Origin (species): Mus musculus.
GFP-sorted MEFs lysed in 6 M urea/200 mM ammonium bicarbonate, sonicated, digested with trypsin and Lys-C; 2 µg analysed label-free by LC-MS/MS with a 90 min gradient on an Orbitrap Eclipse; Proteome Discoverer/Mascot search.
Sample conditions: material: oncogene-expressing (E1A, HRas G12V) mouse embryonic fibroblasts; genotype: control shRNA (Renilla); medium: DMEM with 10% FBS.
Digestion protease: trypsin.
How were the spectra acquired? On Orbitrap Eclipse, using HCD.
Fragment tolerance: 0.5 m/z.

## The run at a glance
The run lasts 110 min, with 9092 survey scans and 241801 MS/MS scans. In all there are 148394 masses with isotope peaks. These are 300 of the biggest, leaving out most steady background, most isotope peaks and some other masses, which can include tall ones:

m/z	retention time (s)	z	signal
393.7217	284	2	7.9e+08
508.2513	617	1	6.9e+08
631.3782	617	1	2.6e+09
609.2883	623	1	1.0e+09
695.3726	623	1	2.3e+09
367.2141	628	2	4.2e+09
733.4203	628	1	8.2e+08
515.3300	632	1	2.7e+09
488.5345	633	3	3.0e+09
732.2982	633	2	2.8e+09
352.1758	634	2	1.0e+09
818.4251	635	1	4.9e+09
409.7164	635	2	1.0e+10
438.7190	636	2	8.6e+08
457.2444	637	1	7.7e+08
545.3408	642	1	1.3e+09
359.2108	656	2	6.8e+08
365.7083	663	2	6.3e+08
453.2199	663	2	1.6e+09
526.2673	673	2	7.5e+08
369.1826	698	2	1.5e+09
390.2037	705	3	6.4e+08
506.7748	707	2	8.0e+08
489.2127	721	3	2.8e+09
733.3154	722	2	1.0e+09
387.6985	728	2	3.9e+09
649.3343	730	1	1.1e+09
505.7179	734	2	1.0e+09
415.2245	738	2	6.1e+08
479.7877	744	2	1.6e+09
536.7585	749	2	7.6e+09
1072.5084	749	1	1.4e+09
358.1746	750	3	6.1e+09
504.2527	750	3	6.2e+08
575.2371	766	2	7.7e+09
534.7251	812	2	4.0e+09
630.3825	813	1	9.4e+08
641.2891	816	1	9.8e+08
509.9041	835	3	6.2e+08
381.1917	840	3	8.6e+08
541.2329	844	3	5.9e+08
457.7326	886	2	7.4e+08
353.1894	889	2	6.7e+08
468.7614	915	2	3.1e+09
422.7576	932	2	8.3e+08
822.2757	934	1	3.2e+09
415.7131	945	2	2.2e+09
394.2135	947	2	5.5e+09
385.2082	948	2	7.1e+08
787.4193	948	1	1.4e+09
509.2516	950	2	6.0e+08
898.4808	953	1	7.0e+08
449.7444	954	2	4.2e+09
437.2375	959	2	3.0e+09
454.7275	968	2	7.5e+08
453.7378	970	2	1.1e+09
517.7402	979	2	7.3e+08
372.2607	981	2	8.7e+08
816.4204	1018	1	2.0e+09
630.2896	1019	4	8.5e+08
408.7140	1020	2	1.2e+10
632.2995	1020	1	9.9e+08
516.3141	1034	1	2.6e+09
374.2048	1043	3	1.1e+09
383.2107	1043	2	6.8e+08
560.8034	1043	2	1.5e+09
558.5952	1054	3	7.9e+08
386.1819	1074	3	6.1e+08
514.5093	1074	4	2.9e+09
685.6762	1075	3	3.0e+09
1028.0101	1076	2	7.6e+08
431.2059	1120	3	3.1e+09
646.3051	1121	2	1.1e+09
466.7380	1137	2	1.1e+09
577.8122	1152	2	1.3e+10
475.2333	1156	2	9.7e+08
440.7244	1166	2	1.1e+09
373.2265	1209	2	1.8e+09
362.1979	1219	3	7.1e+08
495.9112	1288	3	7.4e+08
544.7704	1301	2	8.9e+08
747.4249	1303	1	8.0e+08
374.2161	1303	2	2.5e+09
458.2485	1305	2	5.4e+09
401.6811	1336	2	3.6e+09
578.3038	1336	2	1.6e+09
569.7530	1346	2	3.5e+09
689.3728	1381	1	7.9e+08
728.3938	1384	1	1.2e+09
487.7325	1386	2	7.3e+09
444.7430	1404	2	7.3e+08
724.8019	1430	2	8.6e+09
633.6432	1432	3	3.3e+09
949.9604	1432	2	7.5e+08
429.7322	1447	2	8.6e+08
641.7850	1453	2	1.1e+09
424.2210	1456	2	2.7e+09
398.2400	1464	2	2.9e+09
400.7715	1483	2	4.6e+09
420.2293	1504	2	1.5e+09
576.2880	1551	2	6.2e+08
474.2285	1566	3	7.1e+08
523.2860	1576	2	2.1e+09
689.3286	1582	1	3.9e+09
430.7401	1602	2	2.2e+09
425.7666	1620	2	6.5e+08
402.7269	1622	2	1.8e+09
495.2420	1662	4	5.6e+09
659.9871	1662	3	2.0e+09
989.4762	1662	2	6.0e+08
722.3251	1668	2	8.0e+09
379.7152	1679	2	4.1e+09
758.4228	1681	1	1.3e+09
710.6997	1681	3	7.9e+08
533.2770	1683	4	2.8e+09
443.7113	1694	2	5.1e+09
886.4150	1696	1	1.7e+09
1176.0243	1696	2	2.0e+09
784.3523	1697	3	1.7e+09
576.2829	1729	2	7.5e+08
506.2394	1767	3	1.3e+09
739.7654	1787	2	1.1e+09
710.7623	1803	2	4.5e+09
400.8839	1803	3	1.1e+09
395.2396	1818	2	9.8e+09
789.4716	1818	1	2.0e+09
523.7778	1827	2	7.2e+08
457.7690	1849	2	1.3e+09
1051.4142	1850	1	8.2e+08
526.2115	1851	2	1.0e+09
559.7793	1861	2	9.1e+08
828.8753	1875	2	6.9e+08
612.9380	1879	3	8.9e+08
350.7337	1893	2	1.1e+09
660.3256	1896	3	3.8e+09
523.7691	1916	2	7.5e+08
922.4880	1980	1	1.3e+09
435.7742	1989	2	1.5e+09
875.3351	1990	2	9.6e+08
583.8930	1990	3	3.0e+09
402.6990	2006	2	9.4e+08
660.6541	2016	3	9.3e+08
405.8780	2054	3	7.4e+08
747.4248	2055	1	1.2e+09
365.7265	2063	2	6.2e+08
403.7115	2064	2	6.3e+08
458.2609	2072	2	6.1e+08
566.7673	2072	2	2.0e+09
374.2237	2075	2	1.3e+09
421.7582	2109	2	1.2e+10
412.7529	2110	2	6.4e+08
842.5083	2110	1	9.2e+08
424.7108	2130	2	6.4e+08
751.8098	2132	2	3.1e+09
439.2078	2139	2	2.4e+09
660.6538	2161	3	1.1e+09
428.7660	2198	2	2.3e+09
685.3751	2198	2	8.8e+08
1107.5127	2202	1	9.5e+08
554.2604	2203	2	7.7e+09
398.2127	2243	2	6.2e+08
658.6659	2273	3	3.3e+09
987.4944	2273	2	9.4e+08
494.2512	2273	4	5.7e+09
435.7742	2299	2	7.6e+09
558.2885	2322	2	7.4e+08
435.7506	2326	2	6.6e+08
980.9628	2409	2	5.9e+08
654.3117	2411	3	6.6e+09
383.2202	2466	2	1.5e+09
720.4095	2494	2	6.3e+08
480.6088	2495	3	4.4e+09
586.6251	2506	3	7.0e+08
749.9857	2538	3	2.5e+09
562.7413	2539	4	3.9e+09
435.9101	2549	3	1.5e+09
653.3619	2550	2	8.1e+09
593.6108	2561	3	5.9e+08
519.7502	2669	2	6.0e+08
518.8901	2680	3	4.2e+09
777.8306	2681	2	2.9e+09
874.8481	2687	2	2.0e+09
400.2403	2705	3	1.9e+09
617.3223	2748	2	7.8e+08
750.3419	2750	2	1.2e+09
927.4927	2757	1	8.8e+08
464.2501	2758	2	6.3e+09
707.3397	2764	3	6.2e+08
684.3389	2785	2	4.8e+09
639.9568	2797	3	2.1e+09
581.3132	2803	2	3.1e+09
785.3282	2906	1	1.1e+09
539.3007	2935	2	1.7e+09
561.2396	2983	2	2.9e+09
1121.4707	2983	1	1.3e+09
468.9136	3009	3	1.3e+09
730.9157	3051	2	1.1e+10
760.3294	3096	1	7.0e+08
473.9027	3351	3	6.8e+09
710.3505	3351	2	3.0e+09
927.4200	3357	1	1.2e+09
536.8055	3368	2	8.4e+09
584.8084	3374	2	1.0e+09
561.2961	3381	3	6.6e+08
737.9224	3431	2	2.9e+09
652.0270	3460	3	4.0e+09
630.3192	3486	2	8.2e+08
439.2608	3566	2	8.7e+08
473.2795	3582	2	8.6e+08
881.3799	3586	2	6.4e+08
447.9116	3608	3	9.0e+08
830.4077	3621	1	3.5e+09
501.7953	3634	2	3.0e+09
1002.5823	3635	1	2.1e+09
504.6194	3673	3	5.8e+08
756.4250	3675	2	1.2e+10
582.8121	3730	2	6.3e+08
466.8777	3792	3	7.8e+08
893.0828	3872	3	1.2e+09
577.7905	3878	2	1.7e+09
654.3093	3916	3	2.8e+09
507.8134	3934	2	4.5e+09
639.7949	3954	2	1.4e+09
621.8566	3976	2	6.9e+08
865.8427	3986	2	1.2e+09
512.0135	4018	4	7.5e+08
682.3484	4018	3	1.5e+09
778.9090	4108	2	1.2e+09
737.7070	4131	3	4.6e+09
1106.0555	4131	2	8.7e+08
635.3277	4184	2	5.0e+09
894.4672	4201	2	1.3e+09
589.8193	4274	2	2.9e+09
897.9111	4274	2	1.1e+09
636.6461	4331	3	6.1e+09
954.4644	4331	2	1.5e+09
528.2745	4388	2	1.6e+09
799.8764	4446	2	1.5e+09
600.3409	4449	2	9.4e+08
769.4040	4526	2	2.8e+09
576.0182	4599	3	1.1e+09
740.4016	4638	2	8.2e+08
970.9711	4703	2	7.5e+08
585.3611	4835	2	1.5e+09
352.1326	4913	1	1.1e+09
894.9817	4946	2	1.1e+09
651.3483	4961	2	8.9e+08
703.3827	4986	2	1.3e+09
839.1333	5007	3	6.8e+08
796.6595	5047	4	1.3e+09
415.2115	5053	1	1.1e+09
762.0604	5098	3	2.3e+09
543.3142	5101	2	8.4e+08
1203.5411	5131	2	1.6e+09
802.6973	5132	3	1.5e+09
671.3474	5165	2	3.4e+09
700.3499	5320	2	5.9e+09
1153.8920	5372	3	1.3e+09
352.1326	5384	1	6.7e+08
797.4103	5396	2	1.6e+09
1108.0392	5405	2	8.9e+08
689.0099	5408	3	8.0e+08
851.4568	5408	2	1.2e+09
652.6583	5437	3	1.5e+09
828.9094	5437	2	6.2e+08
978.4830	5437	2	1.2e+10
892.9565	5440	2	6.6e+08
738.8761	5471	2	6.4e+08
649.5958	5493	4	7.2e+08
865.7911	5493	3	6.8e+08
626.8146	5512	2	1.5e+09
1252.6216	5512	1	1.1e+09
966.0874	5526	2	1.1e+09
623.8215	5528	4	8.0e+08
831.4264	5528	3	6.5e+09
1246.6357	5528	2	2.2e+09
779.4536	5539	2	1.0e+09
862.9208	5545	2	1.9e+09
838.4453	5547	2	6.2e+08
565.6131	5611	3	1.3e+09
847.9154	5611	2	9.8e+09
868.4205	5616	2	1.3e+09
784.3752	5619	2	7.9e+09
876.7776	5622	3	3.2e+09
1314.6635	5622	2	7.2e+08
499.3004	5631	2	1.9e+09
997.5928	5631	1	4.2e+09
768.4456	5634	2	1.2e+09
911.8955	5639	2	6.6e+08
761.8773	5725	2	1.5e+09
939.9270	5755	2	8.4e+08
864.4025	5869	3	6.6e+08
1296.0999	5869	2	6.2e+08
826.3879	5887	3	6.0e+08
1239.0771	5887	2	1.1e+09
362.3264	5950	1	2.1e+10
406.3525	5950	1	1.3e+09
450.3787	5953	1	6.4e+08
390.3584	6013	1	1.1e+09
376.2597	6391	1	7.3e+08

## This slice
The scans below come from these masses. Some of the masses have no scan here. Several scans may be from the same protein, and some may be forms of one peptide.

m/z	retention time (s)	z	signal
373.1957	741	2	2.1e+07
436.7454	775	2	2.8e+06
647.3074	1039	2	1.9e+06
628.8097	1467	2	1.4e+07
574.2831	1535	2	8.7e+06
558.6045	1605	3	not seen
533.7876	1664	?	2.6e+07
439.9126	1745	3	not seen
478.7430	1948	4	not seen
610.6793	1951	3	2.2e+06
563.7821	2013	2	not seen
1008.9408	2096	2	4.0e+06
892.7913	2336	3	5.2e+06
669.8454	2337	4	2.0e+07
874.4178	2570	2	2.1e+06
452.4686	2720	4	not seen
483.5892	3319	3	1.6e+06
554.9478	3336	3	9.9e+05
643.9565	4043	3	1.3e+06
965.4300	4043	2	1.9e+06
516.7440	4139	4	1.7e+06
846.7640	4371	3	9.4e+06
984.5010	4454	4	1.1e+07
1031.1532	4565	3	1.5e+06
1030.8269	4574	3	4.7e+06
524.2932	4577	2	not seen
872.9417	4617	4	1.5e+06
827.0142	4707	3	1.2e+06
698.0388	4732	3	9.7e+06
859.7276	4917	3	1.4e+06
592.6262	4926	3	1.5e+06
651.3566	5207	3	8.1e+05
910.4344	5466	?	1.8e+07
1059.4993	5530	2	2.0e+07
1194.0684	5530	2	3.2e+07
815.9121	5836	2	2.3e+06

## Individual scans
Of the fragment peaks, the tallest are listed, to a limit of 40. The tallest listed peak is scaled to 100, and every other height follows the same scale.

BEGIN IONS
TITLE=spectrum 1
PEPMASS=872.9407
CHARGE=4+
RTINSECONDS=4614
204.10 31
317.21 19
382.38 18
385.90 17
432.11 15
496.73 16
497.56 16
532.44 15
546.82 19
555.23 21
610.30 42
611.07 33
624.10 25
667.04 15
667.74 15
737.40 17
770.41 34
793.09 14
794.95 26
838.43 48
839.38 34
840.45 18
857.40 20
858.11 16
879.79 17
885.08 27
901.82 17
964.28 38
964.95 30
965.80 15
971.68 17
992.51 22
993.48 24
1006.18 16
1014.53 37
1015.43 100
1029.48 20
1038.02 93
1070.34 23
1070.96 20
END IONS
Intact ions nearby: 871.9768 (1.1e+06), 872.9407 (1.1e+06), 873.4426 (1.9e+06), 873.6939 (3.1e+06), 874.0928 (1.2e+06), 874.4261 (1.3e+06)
Fragment matches:
  204.10 y2
  317.21 y3
  385.90 y7(2+)
  496.73 b9(2+)
  610.30 b11(2+)
  624.10 y17(3+) or b5
  667.04 b12(2+)
  737.40 b6
  770.41 y7
  838.43 b7
  857.40 y8
  964.28 y18(2+)
  964.95 b18(2+)
  992.51 b9
  1014.53 y19(2+)
Plausible peptides:
1. PEFLHLTPGVQLETGGDHLGQQYNSPQEVIGK (confidence 90%)

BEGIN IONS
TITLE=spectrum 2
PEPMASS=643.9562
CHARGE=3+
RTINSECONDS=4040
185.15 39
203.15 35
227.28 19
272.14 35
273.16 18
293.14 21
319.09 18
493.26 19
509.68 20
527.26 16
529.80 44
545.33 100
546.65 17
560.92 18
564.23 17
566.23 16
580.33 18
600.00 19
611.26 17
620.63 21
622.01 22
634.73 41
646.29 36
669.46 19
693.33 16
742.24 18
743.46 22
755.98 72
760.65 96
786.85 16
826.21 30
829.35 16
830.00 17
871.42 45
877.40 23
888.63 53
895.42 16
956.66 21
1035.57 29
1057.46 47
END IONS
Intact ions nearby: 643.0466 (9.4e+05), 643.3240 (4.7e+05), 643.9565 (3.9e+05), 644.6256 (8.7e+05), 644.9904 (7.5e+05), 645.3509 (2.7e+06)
Fragment matches:
  185.15 b2
  272.14 b3
  319.09 y3
  527.26 y5-H2O
  545.33 y5
  566.23 b5
  646.29 y6
  693.33 b12(2+)
  742.24 b13(2+)
  743.46 y7-NH3
  760.65 y7
  826.21 b15-H2O(2+)
  830.00 y14(2+)
  877.40 b8-H2O
  888.63 y8
  895.42 b8
  1035.57 y9
Plausible peptides:
1. ALSMYEEAFQNTPEGDK (confidence 99%)

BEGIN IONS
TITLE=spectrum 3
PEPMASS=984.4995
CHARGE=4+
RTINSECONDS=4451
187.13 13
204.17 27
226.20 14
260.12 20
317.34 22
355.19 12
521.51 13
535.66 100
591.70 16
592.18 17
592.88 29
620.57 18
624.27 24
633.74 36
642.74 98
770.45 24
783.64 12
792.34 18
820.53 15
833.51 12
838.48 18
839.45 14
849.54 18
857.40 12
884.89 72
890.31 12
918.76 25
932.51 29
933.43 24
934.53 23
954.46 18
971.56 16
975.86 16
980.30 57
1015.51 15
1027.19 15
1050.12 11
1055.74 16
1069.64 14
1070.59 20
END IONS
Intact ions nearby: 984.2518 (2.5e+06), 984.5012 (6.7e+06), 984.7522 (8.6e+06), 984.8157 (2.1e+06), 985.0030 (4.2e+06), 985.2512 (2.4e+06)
Fragment matches:
  187.13 b2
  204.17 y2
  317.34 y3
  535.66 b9(2+)
  642.74 b11(2+) or y18(3+)
  770.45 y7
  792.34 b22(3+)
  849.54 y15(2+)
  857.40 y8
  884.89 y25(3+)
  932.51 b8
  971.56 y9
  1055.74 b29(3+)
  1069.64 b9
Plausible peptides:
1. VSMKPEFLHLTPGVQLETGGDHLGQQYNSPQEVIGK with an M+1 precursor (confidence 35%)
2. VSMKPEFLHLTPGVQ(+0.98)LETGGDHLGQQYNSPQEVIGK (confidence 20%)

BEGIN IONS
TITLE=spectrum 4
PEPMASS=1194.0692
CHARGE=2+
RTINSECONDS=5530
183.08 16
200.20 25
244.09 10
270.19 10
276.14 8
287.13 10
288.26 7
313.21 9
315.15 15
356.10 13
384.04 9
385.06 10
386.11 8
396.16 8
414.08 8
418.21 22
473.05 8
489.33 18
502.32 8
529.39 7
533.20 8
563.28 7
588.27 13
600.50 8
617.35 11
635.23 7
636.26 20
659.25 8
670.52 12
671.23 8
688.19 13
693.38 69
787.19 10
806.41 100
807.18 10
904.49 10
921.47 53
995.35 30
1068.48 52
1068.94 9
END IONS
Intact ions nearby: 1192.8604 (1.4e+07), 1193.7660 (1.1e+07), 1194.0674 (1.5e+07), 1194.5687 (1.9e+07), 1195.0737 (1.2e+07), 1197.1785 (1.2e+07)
Fragment matches:
  183.08 b2-NH3
  200.20 b2
  270.19 b3-NH3 or y2-H2O
  287.13 b3
  356.10 b4-H2O
  502.32 b5
  617.35 b6
  636.26 y5
  671.23 b7-NH3
  688.19 b7
  693.38 y6
  787.19 b8
  806.41 y7
  904.49 y8-NH3
  921.47 y8
  1068.48 y9
Plausible peptides:
1. AQSSQDAVSSMNLFDLGGQYLR (confidence 99%)

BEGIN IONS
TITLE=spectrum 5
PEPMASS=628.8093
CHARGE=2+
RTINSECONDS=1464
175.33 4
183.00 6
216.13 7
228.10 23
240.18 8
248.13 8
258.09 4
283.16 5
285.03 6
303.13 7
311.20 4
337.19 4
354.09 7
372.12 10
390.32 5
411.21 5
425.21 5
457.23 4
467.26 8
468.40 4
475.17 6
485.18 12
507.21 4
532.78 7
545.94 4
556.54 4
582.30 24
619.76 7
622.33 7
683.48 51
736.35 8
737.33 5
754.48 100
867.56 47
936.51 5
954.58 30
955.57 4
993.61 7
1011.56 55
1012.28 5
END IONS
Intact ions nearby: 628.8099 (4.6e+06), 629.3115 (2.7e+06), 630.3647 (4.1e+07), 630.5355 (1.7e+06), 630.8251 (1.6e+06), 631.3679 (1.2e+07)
Fragment matches:
  228.10 b3-H2O
  248.13 y2
  303.13 b4
  372.12 b5-H2O
  390.32 b5
  411.21 y3
  485.18 b6-H2O
  582.30 y5
  683.48 y6
  736.35 y7-H2O
  754.48 y7
  867.56 y8
  936.51 y9-H2O
  954.58 y9
  955.57 y9 M+1
  993.61 y10-H2O
  1011.56 y10
Plausible peptides:
1. SSAGSLATGNYTK (confidence 99%)

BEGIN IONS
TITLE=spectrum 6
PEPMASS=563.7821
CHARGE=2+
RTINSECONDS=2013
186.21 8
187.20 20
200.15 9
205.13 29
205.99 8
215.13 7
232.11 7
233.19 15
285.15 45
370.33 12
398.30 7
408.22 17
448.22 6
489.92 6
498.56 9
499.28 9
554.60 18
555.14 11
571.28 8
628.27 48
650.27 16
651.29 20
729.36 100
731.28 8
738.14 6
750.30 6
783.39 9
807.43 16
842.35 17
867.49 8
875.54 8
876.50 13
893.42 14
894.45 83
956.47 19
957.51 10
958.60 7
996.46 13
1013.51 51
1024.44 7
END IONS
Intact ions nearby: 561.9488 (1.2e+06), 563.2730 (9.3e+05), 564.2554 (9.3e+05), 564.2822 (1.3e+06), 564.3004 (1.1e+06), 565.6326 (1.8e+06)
Fragment matches:
  285.15 b3
  370.33 a4
  398.30 b4
  408.22 y3
  499.28 b5
  554.60 precursor-H2O(2+)
  571.28 y4
  628.27 y5
  729.36 y6
  842.35 y7
  956.47 y8
  957.51 y8 M+1
  996.46 y9-NH3
  1013.51 y9
Plausible peptides:
1. IGNLTGYC(+57.02)TK (confidence 99%)

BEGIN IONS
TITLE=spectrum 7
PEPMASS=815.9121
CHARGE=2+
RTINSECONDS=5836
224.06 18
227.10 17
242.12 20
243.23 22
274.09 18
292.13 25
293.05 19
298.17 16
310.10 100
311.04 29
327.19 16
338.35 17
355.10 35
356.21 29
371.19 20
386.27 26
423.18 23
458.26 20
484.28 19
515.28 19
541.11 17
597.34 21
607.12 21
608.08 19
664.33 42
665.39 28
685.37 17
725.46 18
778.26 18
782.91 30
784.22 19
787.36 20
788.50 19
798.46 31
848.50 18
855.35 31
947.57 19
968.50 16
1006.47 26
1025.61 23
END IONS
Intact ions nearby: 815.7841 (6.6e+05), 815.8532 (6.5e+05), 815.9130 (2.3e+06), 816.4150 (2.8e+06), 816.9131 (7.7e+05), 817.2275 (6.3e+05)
Fragment matches:
  243.23 b2
  292.13 y2-H2O
  310.10 y2
  356.21 b3
  423.18 y3
  484.28 b4
  597.34 b5
  607.12 y5
  664.33 y6
  848.50 y8
  1006.47 b10-H2O
Plausible peptides:
1. ELLQLADALGPSIC(+57.02)M (confidence 99%)

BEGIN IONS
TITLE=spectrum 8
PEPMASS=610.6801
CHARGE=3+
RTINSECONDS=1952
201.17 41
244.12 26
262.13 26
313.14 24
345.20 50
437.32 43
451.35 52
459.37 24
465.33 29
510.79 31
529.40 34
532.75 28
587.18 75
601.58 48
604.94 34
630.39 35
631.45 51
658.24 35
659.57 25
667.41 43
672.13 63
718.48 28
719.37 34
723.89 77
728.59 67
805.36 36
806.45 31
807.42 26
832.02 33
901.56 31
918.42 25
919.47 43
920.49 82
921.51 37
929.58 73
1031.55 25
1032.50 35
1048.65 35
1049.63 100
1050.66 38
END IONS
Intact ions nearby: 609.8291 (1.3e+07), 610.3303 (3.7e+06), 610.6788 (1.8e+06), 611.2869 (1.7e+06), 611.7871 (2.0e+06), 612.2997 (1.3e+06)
Fragment matches:
  244.12 b2 or y2-H2O
  262.13 y2
  313.14 a3
  451.35 b8(2+)
  465.33 y9(2+)
  601.58 y5
  604.94 precursor-H2O(3+)
  667.41 b6
  672.13 b13(2+)
  728.59 b14(2+)
  901.56 b8
  929.58 y9
Plausible peptides:
1. SRPVVQPHPSGSLIIDK (confidence 99%)

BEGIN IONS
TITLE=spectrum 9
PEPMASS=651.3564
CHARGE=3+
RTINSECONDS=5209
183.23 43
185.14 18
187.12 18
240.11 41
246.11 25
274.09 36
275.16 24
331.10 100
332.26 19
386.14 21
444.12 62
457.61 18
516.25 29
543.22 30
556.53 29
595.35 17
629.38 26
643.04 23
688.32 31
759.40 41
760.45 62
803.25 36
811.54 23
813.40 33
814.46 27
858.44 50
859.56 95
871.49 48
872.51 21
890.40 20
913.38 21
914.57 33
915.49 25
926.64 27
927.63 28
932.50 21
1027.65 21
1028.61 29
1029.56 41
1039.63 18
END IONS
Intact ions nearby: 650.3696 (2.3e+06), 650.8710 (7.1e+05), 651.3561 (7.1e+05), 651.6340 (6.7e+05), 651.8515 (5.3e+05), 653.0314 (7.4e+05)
Fragment matches:
  183.23 a2
  457.61 b9(2+)
  803.25 b15(2+)
  813.40 y7
  871.49 y16(2+)
  913.38 b9
  926.64 y8
  1039.63 y9
Plausible peptides:
1. PISMVGAEQLLLDTHSLK (confidence 80%)

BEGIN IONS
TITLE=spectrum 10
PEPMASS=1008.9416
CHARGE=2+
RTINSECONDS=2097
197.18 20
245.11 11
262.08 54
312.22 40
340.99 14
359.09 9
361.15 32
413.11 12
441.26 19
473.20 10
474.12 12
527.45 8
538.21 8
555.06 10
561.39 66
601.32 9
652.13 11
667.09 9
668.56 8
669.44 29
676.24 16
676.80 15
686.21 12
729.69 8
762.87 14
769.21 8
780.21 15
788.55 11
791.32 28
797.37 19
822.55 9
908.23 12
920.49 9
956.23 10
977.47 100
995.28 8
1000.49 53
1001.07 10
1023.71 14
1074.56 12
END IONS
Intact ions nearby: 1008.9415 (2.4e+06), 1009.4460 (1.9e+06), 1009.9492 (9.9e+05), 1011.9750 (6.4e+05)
Fragment matches:
  197.18 b2
  245.11 y2-NH3
  262.08 y2
  312.22 b3
  361.15 y3
  413.11 a4
  441.26 b4
  474.12 y4
  538.21 b5-NH3
  555.06 b5
  561.39 y5
  652.13 b6-NH3
  669.44 b6
  676.24 y6
  769.21 a7
  791.32 y7
  797.37 b7
  908.23 b8-NH3
  920.49 y8
  977.47 y9
  1074.56 y10-H2O
Plausible peptides:
1. PVDENNQQDGEDDSLVSR (confidence 99%)

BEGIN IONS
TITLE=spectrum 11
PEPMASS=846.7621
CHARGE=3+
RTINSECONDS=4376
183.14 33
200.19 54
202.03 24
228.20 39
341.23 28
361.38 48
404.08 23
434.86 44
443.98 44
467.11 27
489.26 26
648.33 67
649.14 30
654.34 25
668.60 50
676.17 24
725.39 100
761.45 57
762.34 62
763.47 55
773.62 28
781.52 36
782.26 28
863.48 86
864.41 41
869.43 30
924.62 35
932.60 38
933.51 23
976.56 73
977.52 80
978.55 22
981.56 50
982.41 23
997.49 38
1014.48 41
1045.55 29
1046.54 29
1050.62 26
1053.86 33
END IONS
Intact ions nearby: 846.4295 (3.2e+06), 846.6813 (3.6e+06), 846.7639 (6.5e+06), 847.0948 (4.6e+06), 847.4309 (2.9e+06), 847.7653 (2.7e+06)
Fragment matches:
  183.14 a2
  467.11 b8(2+)
  489.26 y4
  762.34 y7
  781.52 b13(2+)
  863.48 y8
  864.41 y8 M+1
  932.60 b8
  933.51 b8 M+1
  976.56 y9
  1045.55 b9
Plausible peptides:
1. IPQSHIQQIC(+57.02)ENILTSGENLSR with an M+1 precursor (confidence 30%)
2. IPQSHIQQIC(+57.02)EN(+0.98)ILTSGENLSR (confidence 25%)
3. IPQSHIQQ(+0.98)IC(+57.02)ENILTSGENLSR (confidence 15%)
4. IPQSHIQ(+0.98)QIC(+57.02)ENILTSGENLSR (confidence 15%)

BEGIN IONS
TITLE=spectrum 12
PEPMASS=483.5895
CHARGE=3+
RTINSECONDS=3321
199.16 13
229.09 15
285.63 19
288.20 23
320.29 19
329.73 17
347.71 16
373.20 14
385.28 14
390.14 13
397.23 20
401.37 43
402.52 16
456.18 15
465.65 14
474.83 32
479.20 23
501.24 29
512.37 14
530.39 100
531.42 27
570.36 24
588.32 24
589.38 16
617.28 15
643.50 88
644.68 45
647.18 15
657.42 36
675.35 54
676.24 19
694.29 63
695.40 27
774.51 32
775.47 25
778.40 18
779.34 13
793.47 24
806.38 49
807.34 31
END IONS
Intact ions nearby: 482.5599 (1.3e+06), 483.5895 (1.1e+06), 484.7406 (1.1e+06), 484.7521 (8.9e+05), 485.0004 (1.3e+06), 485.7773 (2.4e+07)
Fragment matches:
  288.20 y2
  373.20 b3
  401.37 y3
  402.52 y3 M+1
  474.83 y8(2+)
  501.24 b4
  512.37 y4-H2O
  530.39 y4
  531.42 y4 M+1
  570.36 b5-H2O
  588.32 b5
  643.50 y5
  644.68 y5 M+1
  647.18 y11(2+)
  675.35 b6
  676.24 b6 M+1
  774.51 y6
  806.38 b7
  807.34 b7 M+1
Plausible peptides:
1. RSEQSSMLELLR (confidence 99%)

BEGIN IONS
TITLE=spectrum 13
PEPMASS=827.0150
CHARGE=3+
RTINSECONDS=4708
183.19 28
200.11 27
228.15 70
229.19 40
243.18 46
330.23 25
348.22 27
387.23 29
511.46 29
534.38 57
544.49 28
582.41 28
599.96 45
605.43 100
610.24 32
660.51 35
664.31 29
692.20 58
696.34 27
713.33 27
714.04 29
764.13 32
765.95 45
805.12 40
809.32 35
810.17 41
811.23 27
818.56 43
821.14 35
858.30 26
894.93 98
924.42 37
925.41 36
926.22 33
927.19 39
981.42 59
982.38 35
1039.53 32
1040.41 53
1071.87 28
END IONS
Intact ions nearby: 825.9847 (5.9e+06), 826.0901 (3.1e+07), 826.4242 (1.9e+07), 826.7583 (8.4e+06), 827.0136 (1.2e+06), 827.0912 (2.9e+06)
Fragment matches:
  387.23 y3-H2O
  534.38 y4
  599.96 y10(2+)
  664.31 y11(2+) or a6
  692.20 b6
  764.13 y6
  821.14 precursor-H2O(3+)
  858.30 b15(2+) or b8-H2O
  924.42 y7
  981.42 y8
  982.38 y8 M+1
  1039.53 b9
Plausible peptides:
1. YAC(+57.02)SPLPSYLEGC(+57.02)GC(+57.02)MVEEEK (confidence 90%)

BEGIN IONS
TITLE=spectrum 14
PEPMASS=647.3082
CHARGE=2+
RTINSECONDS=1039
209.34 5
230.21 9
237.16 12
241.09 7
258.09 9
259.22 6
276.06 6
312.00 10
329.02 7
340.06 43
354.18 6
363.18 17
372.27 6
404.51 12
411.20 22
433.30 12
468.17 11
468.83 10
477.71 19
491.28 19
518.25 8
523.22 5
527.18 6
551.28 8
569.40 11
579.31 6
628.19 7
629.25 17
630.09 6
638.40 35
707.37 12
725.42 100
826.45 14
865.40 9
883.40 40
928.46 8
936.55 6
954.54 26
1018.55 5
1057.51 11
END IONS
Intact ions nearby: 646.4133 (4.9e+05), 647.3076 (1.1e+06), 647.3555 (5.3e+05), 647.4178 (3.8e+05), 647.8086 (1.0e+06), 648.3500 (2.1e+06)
Fragment matches:
  241.09 b2
  258.09 y2-H2O
  276.06 y2
  340.06 b3
  354.18 y7-H2O(2+)
  363.18 y7(2+)
  411.20 b4
  433.30 y9-H2O(2+)
  468.17 b5
  468.83 y10-H2O(2+)
  477.71 y10(2+)
  491.28 y5
  518.25 y11-H2O(2+)
  527.18 y11(2+)
  551.28 b6-H2O
  569.40 b6
  628.19 y6
  638.40 precursor-H2O(2+)
  707.37 y7-H2O
  725.42 y7
  826.45 y8
  865.40 y9-H2O
  883.40 y9
  936.55 y10-H2O
  954.54 y10
  1018.55 b11
Plausible peptides:
1. (-17.03)-QEVAGTPHSGAEK (confidence 99%)

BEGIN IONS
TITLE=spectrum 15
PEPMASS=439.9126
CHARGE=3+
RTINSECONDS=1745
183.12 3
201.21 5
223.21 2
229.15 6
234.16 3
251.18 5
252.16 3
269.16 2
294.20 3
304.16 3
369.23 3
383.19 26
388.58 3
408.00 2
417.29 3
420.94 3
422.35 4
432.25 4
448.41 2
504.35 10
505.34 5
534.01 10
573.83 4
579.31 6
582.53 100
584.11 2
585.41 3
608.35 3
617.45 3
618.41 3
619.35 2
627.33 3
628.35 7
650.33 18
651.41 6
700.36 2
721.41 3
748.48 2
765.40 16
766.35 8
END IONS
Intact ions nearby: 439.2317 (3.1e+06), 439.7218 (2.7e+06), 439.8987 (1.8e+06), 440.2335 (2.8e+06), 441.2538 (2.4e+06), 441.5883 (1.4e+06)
Fragment matches: none
Plausible peptides: unidentified

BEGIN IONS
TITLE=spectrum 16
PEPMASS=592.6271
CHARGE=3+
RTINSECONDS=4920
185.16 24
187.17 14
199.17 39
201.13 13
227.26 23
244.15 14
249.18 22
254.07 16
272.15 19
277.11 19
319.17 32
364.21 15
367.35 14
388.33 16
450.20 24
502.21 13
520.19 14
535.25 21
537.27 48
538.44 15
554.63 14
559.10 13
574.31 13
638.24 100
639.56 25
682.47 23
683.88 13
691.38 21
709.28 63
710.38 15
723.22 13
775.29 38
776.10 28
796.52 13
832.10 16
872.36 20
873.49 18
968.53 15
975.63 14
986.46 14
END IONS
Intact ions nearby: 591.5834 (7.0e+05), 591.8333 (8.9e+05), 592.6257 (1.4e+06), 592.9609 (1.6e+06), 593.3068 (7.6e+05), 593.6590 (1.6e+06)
Fragment matches:
  185.16 b2
  244.15 a3 or y2-H2O
  254.07 b3-H2O
  272.15 b3
  319.17 y3
  450.20 y4
  520.19 y5-NH3
  537.27 y5
  538.44 y5 M+1
  638.24 y6
  691.38 y7-H2O
  709.28 y7
  710.38 y7 M+1
  796.52 y14(2+)
  872.36 y8
  986.46 y9
Plausible peptides:
1. ALSIYLENYATSMGSR (confidence 99%)

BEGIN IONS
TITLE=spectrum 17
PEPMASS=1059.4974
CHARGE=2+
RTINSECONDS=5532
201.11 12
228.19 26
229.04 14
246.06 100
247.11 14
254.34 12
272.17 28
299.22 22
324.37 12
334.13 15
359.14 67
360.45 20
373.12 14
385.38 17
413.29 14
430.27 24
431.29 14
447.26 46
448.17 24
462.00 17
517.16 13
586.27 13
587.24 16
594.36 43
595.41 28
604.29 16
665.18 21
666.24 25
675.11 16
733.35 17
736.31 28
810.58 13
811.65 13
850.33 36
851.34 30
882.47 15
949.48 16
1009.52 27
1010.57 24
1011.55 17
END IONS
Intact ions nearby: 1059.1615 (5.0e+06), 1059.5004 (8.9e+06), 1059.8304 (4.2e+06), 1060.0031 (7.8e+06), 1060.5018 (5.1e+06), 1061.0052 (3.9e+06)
Fragment matches:
  228.19 b2-H2O
  246.06 b2
  359.14 b3
  373.12 y3-NH3
  413.29 b4-NH3
  430.27 b4
  447.26 y4
  517.16 b5
  586.27 b6-H2O
  587.24 b6-NH3
  594.36 y5
  604.29 b6
  665.18 y6
  733.35 b7-H2O
  736.31 y7
  850.33 y8 or b8
  949.48 y9
Plausible peptides:
1. MNLASSFVN(+0.98)GFVNAAFGQDK (confidence 95%)

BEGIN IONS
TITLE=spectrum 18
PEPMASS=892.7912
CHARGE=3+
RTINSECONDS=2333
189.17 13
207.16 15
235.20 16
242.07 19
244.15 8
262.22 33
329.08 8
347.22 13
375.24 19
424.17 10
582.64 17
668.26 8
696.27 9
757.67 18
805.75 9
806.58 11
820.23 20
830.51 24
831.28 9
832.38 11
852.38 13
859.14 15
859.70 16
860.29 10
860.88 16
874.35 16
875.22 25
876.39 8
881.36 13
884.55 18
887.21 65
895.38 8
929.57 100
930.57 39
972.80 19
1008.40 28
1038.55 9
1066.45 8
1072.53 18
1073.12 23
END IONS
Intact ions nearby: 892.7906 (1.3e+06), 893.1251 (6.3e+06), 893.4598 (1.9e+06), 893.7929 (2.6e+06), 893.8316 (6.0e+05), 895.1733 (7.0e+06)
Compared with scan 8, this peptide measures about 846.33 Da heavier. Recurring here: scan 8's y2 and y9. Shifted by that mass, divided by the ion's charge: scan 8's b8(2+) to 874.35 (b17(2+) here).
Fragment matches:
  189.17 b2
  242.07 b3-H2O
  244.15 y2-H2O
  262.22 y2
  347.22 b4
  375.24 y3
  582.64 y11(2+)
  696.27 y13(2+)
  757.67 b15(2+)
  805.75 b16(2+) or b24(3+)
  830.51 y24(3+) or b9-NH3
  832.38 y8
  874.35 b17(2+)
  887.21 precursor-H2O(3+)
  929.57 y9
  930.57 y9 M+1
  972.80 y18(2+)
  1008.40 y19(2+)
  1038.55 b21(2+)
  1066.45 y10
  1072.53 b11-H2O or y20(2+)
Plausible peptides:
1. TSASGEEANSRPVVQPHPSGSLIIDK (confidence 99%)

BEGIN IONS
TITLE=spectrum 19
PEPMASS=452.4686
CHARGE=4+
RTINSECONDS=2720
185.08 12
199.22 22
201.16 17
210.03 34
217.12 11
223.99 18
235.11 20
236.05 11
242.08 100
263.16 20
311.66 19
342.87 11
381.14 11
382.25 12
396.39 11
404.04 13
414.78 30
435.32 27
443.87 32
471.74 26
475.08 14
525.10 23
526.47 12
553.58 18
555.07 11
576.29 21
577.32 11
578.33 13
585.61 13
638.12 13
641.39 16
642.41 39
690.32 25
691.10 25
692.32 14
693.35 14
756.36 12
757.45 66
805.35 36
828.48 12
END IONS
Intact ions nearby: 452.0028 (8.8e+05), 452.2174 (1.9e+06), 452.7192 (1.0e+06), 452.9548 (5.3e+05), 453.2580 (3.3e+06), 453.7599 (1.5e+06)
Fragment matches:
  263.16 b4(2+)
  342.87 y5(2+)
  414.78 y7(2+)
  525.10 b4 or b9-H2O(2+)
  585.61 y10(2+)
  638.12 b5
  828.48 y7
Plausible peptides:
1. HSWNLEVLSGDHEQR (confidence 80%)

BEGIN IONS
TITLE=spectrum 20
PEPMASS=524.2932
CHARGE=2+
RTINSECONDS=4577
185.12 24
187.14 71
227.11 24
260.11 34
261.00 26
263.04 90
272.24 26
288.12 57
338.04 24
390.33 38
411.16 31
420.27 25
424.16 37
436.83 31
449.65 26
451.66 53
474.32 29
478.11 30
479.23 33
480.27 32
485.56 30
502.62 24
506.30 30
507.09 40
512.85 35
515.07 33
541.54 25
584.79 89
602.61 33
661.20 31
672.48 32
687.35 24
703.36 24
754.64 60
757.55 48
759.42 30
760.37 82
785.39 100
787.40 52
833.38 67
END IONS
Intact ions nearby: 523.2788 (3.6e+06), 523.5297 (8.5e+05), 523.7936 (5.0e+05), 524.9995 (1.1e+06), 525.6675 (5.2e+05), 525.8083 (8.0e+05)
Fragment matches: none
Plausible peptides: none found

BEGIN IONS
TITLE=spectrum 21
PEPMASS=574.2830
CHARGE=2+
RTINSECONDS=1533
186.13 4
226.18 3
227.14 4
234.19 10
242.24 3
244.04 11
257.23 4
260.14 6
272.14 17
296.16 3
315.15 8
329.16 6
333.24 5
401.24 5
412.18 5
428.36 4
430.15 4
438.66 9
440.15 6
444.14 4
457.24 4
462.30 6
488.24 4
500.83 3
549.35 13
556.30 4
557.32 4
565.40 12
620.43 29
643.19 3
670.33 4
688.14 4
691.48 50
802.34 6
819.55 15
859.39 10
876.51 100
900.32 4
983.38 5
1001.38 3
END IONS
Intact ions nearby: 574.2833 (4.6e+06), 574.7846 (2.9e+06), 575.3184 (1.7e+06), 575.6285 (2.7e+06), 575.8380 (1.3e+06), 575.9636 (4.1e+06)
Fragment matches:
  234.19 y2
  244.04 a3
  272.14 b3
  315.15 y3-H2O
  329.16 b4
  333.24 y3
  438.66 y9(2+)
  440.15 b5-NH3
  457.24 b5
  462.30 y4
  488.24 y10(2+)
  549.35 y5
  565.40 precursor-H2O(2+)
  620.43 y6
  691.48 y7
  819.55 y8
  859.39 y9-NH3
  876.51 y9
  1001.38 b11
Plausible peptides:
1. DGVGQAASEVSK (confidence 99%)

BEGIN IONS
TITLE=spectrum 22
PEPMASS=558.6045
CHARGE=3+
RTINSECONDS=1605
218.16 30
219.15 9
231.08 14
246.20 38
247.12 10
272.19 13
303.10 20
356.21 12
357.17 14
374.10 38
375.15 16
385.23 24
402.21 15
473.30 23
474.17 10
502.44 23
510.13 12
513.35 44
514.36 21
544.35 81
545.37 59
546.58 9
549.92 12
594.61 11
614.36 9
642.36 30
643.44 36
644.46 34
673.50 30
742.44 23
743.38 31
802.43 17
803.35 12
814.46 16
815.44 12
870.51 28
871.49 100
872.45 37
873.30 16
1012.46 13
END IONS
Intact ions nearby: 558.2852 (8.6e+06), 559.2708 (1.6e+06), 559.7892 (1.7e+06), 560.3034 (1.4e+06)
Fragment matches:
  246.20 y2
  272.19 b2
  356.21 y3-H2O
  357.17 a3 or y3-NH3
  374.10 y3
  385.23 b3
  402.21 y7(2+)
  473.30 y4
  513.35 b4
  544.35 y5
  614.36 a5
  642.36 b5
  673.50 y6
  802.43 y7
Plausible peptides:
1. RDIQEN(+0.98)DEEAVQVK (confidence 80%)
2. RDIQ(+0.98)ENDEEAVQVK (confidence 10%)

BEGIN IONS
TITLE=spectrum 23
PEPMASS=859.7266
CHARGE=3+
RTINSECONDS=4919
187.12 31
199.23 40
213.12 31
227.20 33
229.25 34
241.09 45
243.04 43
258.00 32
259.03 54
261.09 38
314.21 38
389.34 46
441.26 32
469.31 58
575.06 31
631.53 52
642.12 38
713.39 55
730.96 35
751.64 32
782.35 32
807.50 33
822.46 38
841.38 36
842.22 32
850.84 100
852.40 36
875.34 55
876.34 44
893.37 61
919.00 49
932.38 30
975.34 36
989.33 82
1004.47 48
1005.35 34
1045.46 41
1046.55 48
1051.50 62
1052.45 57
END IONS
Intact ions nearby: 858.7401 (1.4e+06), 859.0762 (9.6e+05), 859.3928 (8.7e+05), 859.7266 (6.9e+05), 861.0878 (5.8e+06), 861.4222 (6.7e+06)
Fragment matches:
  259.03 b2
  631.53 y5
  713.39 b6
  875.34 y7
  932.38 y15(2+)
  989.33 y16(2+)
  1004.47 y8
  1005.35 y8 M+1
  1045.46 y17(2+)
Plausible peptides:
1. EEIDLLNRDLDDMEDENEQLK with an M+1 precursor (confidence 90%)

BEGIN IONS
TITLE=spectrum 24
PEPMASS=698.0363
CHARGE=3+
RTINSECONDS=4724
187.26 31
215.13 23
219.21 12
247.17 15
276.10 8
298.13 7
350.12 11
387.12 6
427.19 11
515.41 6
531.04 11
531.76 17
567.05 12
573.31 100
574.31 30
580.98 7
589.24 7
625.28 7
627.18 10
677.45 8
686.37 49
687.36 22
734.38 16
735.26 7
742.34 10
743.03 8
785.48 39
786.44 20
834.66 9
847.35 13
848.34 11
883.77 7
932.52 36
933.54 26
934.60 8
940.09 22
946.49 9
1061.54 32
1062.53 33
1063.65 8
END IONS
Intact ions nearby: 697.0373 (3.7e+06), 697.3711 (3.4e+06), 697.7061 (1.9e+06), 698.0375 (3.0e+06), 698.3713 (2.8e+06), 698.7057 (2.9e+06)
Fragment matches:
  187.26 a2
  215.13 b2
  276.10 y2
  387.12 y3-H2O
  531.76 b10(2+)
  573.31 y5
  574.31 y5 M+1
  580.98 b11(2+)
  589.24 y16(3+)
  677.45 b6
  686.37 y6
  687.36 y6 M+1
  785.48 y7
  786.44 y7 M+1
  834.66 y15(2+)
  932.52 y8
  933.54 y8 M+1
  946.49 b9
  1061.54 b10
Plausible peptides:
1. TILPHDPTADVFVIPAEEK (confidence 99%)

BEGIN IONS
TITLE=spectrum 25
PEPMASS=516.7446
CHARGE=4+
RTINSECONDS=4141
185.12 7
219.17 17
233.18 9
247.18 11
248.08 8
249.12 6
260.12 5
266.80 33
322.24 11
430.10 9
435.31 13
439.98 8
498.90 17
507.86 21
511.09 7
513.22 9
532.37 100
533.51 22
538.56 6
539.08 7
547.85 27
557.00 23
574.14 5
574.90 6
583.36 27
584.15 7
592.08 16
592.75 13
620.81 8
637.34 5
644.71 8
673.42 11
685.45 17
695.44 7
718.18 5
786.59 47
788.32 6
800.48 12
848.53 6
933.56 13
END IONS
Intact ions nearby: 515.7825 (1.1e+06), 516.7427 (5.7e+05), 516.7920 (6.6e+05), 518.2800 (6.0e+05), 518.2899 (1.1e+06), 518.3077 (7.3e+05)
Fragment matches:
  266.80 y4(2+)
  322.24 y2
  435.31 y3
  439.98 b7(2+)
  513.22 b8(2+)
  532.37 y4
  533.51 y4 M+1
  547.85 b9-H2O(2+)
  557.00 b9(2+)
  583.36 b10-H2O(2+)
  685.45 b11(2+)
  695.44 y5
Plausible peptides:
1. EHVSHC(+57.02)QFSAWYPLFR (confidence 99%)

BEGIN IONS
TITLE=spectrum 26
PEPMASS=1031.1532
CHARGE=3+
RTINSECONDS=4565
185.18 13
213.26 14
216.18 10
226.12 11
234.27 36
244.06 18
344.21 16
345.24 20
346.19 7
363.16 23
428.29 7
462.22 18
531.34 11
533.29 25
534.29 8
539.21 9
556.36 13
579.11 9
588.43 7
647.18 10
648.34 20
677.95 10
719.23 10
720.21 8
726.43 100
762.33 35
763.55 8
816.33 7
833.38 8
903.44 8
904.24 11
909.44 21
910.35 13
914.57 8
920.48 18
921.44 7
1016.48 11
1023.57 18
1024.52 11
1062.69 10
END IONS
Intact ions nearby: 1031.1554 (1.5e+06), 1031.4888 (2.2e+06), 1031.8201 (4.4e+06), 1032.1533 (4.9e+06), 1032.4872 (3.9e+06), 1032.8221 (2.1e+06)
Fragment matches:
  185.18 a2
  213.26 b2
  216.18 y2-H2O
  234.27 y2
  345.24 y3-H2O
  363.16 y3
  428.29 b4
  462.22 y4
  533.29 y5
  534.29 y5 M+1
  539.21 b5-NH3
  556.36 b5
  588.43 b11(2+)
  648.34 y6
  726.43 b13(2+)
  762.33 y7
  816.33 b7-NH3
  833.38 b7
  903.44 b8-NH3
  909.44 y8
  910.35 y8 M+1
  920.48 b8
  921.44 b8 M+1
  1023.57 y9
  1024.52 y9 M+1
Plausible peptides:
1. VITNQYNSPTGLYSSENISNFNN(+0.98)AVESK (confidence 75%)
2. VITNQYNSPTGLYSSENISNFN(+0.98)NAVESK (confidence 20%)

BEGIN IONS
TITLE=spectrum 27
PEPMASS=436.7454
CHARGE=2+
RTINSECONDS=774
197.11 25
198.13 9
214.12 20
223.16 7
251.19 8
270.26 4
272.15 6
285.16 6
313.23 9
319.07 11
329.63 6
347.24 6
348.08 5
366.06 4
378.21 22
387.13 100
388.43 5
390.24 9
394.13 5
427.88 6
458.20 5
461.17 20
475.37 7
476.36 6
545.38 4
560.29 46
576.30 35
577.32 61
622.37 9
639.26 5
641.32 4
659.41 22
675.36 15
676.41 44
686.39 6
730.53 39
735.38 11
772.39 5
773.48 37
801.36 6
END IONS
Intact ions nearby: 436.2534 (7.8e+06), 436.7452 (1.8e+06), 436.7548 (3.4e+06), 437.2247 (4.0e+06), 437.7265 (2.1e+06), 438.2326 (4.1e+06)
Fragment matches:
  197.11 b3-NH3
  214.12 b3
  285.16 a4
  313.23 b4
  319.07 y3
  390.24 y4
  427.88 precursor-H2O(2+)
  461.17 y5
  560.29 y6
  641.32 y7-H2O
  659.41 y7
  730.53 y8
  801.36 y9
Plausible peptides:
1. AAAVVAAGDK (confidence 99%)

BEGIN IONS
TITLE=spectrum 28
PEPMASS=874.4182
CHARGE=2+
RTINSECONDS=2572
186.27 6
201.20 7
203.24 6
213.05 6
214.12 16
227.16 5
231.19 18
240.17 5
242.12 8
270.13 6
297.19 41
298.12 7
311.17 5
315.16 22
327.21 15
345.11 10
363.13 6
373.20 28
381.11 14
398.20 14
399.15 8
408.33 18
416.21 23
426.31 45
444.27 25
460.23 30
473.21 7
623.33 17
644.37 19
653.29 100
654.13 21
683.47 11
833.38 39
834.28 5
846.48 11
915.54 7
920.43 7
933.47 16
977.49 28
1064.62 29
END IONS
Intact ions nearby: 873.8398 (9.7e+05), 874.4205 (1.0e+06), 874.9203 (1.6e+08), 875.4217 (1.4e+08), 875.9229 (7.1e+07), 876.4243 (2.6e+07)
Fragment matches:
  201.20 y2-NH3
  203.24 a2
  213.05 b2-H2O
  214.12 b2-NH3
  231.19 b2
  460.23 y4
  473.21 b4
  833.38 b8
  834.28 b8 M+1
  915.54 y9
  920.43 b9
  977.49 b10
Plausible peptides:
1. TQ(+0.98)EISSEGSGVPDLEAK (confidence 30%)

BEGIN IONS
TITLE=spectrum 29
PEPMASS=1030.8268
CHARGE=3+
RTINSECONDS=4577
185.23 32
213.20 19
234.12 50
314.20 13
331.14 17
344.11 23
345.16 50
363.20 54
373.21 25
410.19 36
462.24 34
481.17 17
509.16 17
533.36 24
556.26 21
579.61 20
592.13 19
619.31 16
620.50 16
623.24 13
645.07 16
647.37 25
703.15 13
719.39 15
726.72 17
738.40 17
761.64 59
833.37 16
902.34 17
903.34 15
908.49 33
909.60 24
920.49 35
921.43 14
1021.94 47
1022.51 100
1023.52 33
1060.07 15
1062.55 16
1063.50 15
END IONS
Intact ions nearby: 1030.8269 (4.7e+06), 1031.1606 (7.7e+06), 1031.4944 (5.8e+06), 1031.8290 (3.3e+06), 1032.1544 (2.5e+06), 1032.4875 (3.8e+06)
Fragment matches:
  185.23 a2
  213.20 b2
  234.12 y2
  314.20 b3
  363.20 y3
  410.19 b4-H2O
  462.24 y4
  533.36 y5
  556.26 b5
  645.07 b12(2+)
  647.37 y6
  719.39 b6
  833.37 b7
  902.34 y16(2+) or b8-H2O
  908.49 y8
  909.60 y8 M+1
  920.49 b8
  921.43 b8 M+1
  1022.51 y9
  1023.52 y9 M+1
Plausible peptides:
1. VITNQYNSPTGLYSSENISNFNNAVESK (confidence 99%)

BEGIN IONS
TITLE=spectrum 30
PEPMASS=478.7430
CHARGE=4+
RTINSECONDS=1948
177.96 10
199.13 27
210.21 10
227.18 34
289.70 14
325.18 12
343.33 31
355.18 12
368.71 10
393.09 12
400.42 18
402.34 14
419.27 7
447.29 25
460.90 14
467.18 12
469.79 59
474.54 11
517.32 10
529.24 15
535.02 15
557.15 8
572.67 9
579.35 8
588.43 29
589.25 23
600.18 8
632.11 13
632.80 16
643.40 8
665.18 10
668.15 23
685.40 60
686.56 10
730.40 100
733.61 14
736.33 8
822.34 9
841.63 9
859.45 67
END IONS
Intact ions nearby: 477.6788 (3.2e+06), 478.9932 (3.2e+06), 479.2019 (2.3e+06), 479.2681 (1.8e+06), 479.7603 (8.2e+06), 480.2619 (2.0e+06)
Fragment matches:
  289.70 b5(2+)
  325.18 b6(2+)
  343.33 y6(2+)
  368.71 b7(2+)
  393.09 y10(3+)
  402.34 y3
  419.27 a4
  447.29 b4
  474.54 precursor-H2O(4+)
  517.32 y4
  588.43 y5
  632.80 y11(2+)
  668.15 y12(2+)
  685.40 y6
  686.56 y6 M+1
  733.61 y13(2+)
  736.33 b7
  822.34 y7
Plausible peptides:
1. PVLHMASPEQHPADLNR (confidence 99%)

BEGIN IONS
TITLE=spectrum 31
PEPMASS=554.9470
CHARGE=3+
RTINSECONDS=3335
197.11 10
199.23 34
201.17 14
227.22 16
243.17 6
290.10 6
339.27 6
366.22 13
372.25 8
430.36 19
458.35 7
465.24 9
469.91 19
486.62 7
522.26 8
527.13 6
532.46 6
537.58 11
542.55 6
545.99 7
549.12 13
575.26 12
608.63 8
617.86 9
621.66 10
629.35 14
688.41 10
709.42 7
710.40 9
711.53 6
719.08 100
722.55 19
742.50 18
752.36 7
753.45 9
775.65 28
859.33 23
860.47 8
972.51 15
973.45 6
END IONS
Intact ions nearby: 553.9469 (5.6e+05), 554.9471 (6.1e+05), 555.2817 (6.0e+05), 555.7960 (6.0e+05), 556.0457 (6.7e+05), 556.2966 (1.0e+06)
Fragment matches:
  199.23 a2
  227.22 b2
  430.36 y7(2+)
  486.62 y8(2+)
  549.12 precursor-H2O(3+)
  617.86 y10(2+)
  719.08 y12(2+)
  722.55 y6
  775.65 y13(2+)
  859.33 y7
  860.47 y7 M+1
  972.51 y8
  973.45 y8 M+1
Plausible peptides:
1. LLSDYVLHNSNTMR (confidence 99%)

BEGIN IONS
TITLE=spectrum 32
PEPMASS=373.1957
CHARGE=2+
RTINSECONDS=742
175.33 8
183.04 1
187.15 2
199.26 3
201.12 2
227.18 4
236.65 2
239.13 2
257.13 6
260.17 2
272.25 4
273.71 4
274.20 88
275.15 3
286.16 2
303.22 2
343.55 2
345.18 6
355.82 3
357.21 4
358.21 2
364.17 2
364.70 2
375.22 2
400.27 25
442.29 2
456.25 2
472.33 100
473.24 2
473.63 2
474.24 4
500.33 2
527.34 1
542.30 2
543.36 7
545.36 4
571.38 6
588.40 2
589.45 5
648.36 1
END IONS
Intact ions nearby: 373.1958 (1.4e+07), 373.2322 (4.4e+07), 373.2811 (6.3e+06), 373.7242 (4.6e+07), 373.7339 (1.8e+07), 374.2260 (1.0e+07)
Fragment matches:
  175.33 y1
  187.15 b2
  274.20 b3 or y2
  357.21 b4-H2O
  472.33 y4
  473.24 y4 M+1
  543.36 a6
  571.38 b6
Plausible peptides:
1. ADSTPVR (confidence 70%)
2. EAAEGLR (confidence 10%)

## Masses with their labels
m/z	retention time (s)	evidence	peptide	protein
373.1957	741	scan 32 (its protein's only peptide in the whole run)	ADSTPVR (uncertain)	Uncharacterized protein (Q8C347), if the peptide is right (rests on one peptide)
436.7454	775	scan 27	AAAVVAAGDK	Puf60
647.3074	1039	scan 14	(-17.03)-QEVAGTPHSGAEK	Ptpn12
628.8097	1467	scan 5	SSAGSLATGNYTK	Umps
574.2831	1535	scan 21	DGVGQAASEVSK	Larp7
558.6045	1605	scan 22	RDIQEN(+0.98)DEEAVQVK (site uncertain)	Psmd11
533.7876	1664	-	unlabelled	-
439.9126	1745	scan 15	unlabelled	-
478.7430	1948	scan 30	PVLHMASPEQHPADLNR	Ptpn12
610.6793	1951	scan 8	SRPVVQPHPSGSLIIDK	Pdlim1
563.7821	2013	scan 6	IGNLTGYC(+57.02)TK	Gnl3l
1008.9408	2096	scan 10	PVDENNQQDGEDDSLVSR	Nup98
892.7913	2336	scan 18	TSASGEEANSRPVVQPHPSGSLIIDK	Pdlim1
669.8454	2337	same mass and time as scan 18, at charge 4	TSASGEEANSRPVVQPHPSGSLIIDK	Pdlim1
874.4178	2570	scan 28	TQ(+0.98)EISSEGSGVPDLEAK (only a guess)	Ehbp1l1, if the peptide is right
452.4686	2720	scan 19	HSWNLEVLSGDHEQR (uncertain)	Larp7, if the peptide is right
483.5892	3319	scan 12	RSEQSSMLELLR	Vps53
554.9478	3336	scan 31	LLSDYVLHNSNTMR	Psmd2
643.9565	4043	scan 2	ALSMYEEAFQNTPEGDK	Nup98
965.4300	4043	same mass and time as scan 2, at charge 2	ALSMYEEAFQNTPEGDK	Nup98
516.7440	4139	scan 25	EHVSHC(+57.02)QFSAWYPLFR	Cdc123
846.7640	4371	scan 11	IPQSHIQQIC(+57.02)ENILTSGENLSR with an M+1 precursor (modification uncertain)	Lancl1
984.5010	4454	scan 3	VSMKPEFLHLTPGVQLETGGDHLGQQYNSPQEVIGK with an M+1 precursor (only a guess)	Umps, if the peptide is right
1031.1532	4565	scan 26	VITNQYNSPTGLYSSENISNFNN(+0.98)AVESK (site uncertain)	Pdlim1
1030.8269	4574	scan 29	VITNQYNSPTGLYSSENISNFNNAVESK	Pdlim1
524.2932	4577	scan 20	unlabelled	-
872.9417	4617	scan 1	PEFLHLTPGVQLETGGDHLGQQYNSPQEVIGK	Umps
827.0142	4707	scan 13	YAC(+57.02)SPLPSYLEGC(+57.02)GC(+57.02)MVEEEK	Nup98
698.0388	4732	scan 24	TILPHDPTADVFVIPAEEK	Brix1
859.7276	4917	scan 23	EEIDLLNRDLDDMEDENEQLK with an M+1 precursor	Pawr
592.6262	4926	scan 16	ALSIYLENYATSMGSR	Tcp1
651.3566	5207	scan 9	PISMVGAEQLLLDTHSLK (uncertain)	Vps53, if the peptide is right
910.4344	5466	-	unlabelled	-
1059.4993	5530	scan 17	MNLASSFVN(+0.98)GFVNAAFGQDK	Psmd2
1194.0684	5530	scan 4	AQSSQDAVSSMNLFDLGGQYLR	Puf60
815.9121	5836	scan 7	ELLQLADALGPSIC(+57.02)M	Umps

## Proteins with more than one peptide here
- Scans 1, 5 and 7: 3 peptides of Uridine 5'-monophosphate synthase (Umps, P13439). These scans cover residues 265-279, 372-384 and 410-441 of its 481 residues. Scan 3 may belong here too.
- Scans 2, 10 and 13: 3 peptides of Nuclear pore complex protein Nup98-Nup96 (Nup98, Q6PFD9). These scans cover residues 640-657 and 1444-1481 of its 1816 residues.
- Scans 4 and 27: 2 peptides of Poly(U)-binding-splicing factor PUF60 (Puf60, Q3UEB3). These scans cover residues 28-37 and 282-303 of its 564 residues.
- Scans 8, 18, 26 and 29: 3 peptides of PDZ and LIM domain protein 1 (Pdlim1, O70400). These scans cover residues 137-190 of its 327 residues.
- Scans 14 and 30: 2 peptides of Tyrosine-protein phosphatase non-receptor type 12 (Ptpn12, P35831). These scans cover residues 390-406 and 653-665 of its 775 residues.
- Scans 17 and 31: 2 peptides of 26S proteasome non-ATPase regulatory subunit 2 (Psmd2, Q8VDM4). These scans cover residues 370-389 and 465-478 of its 908 residues.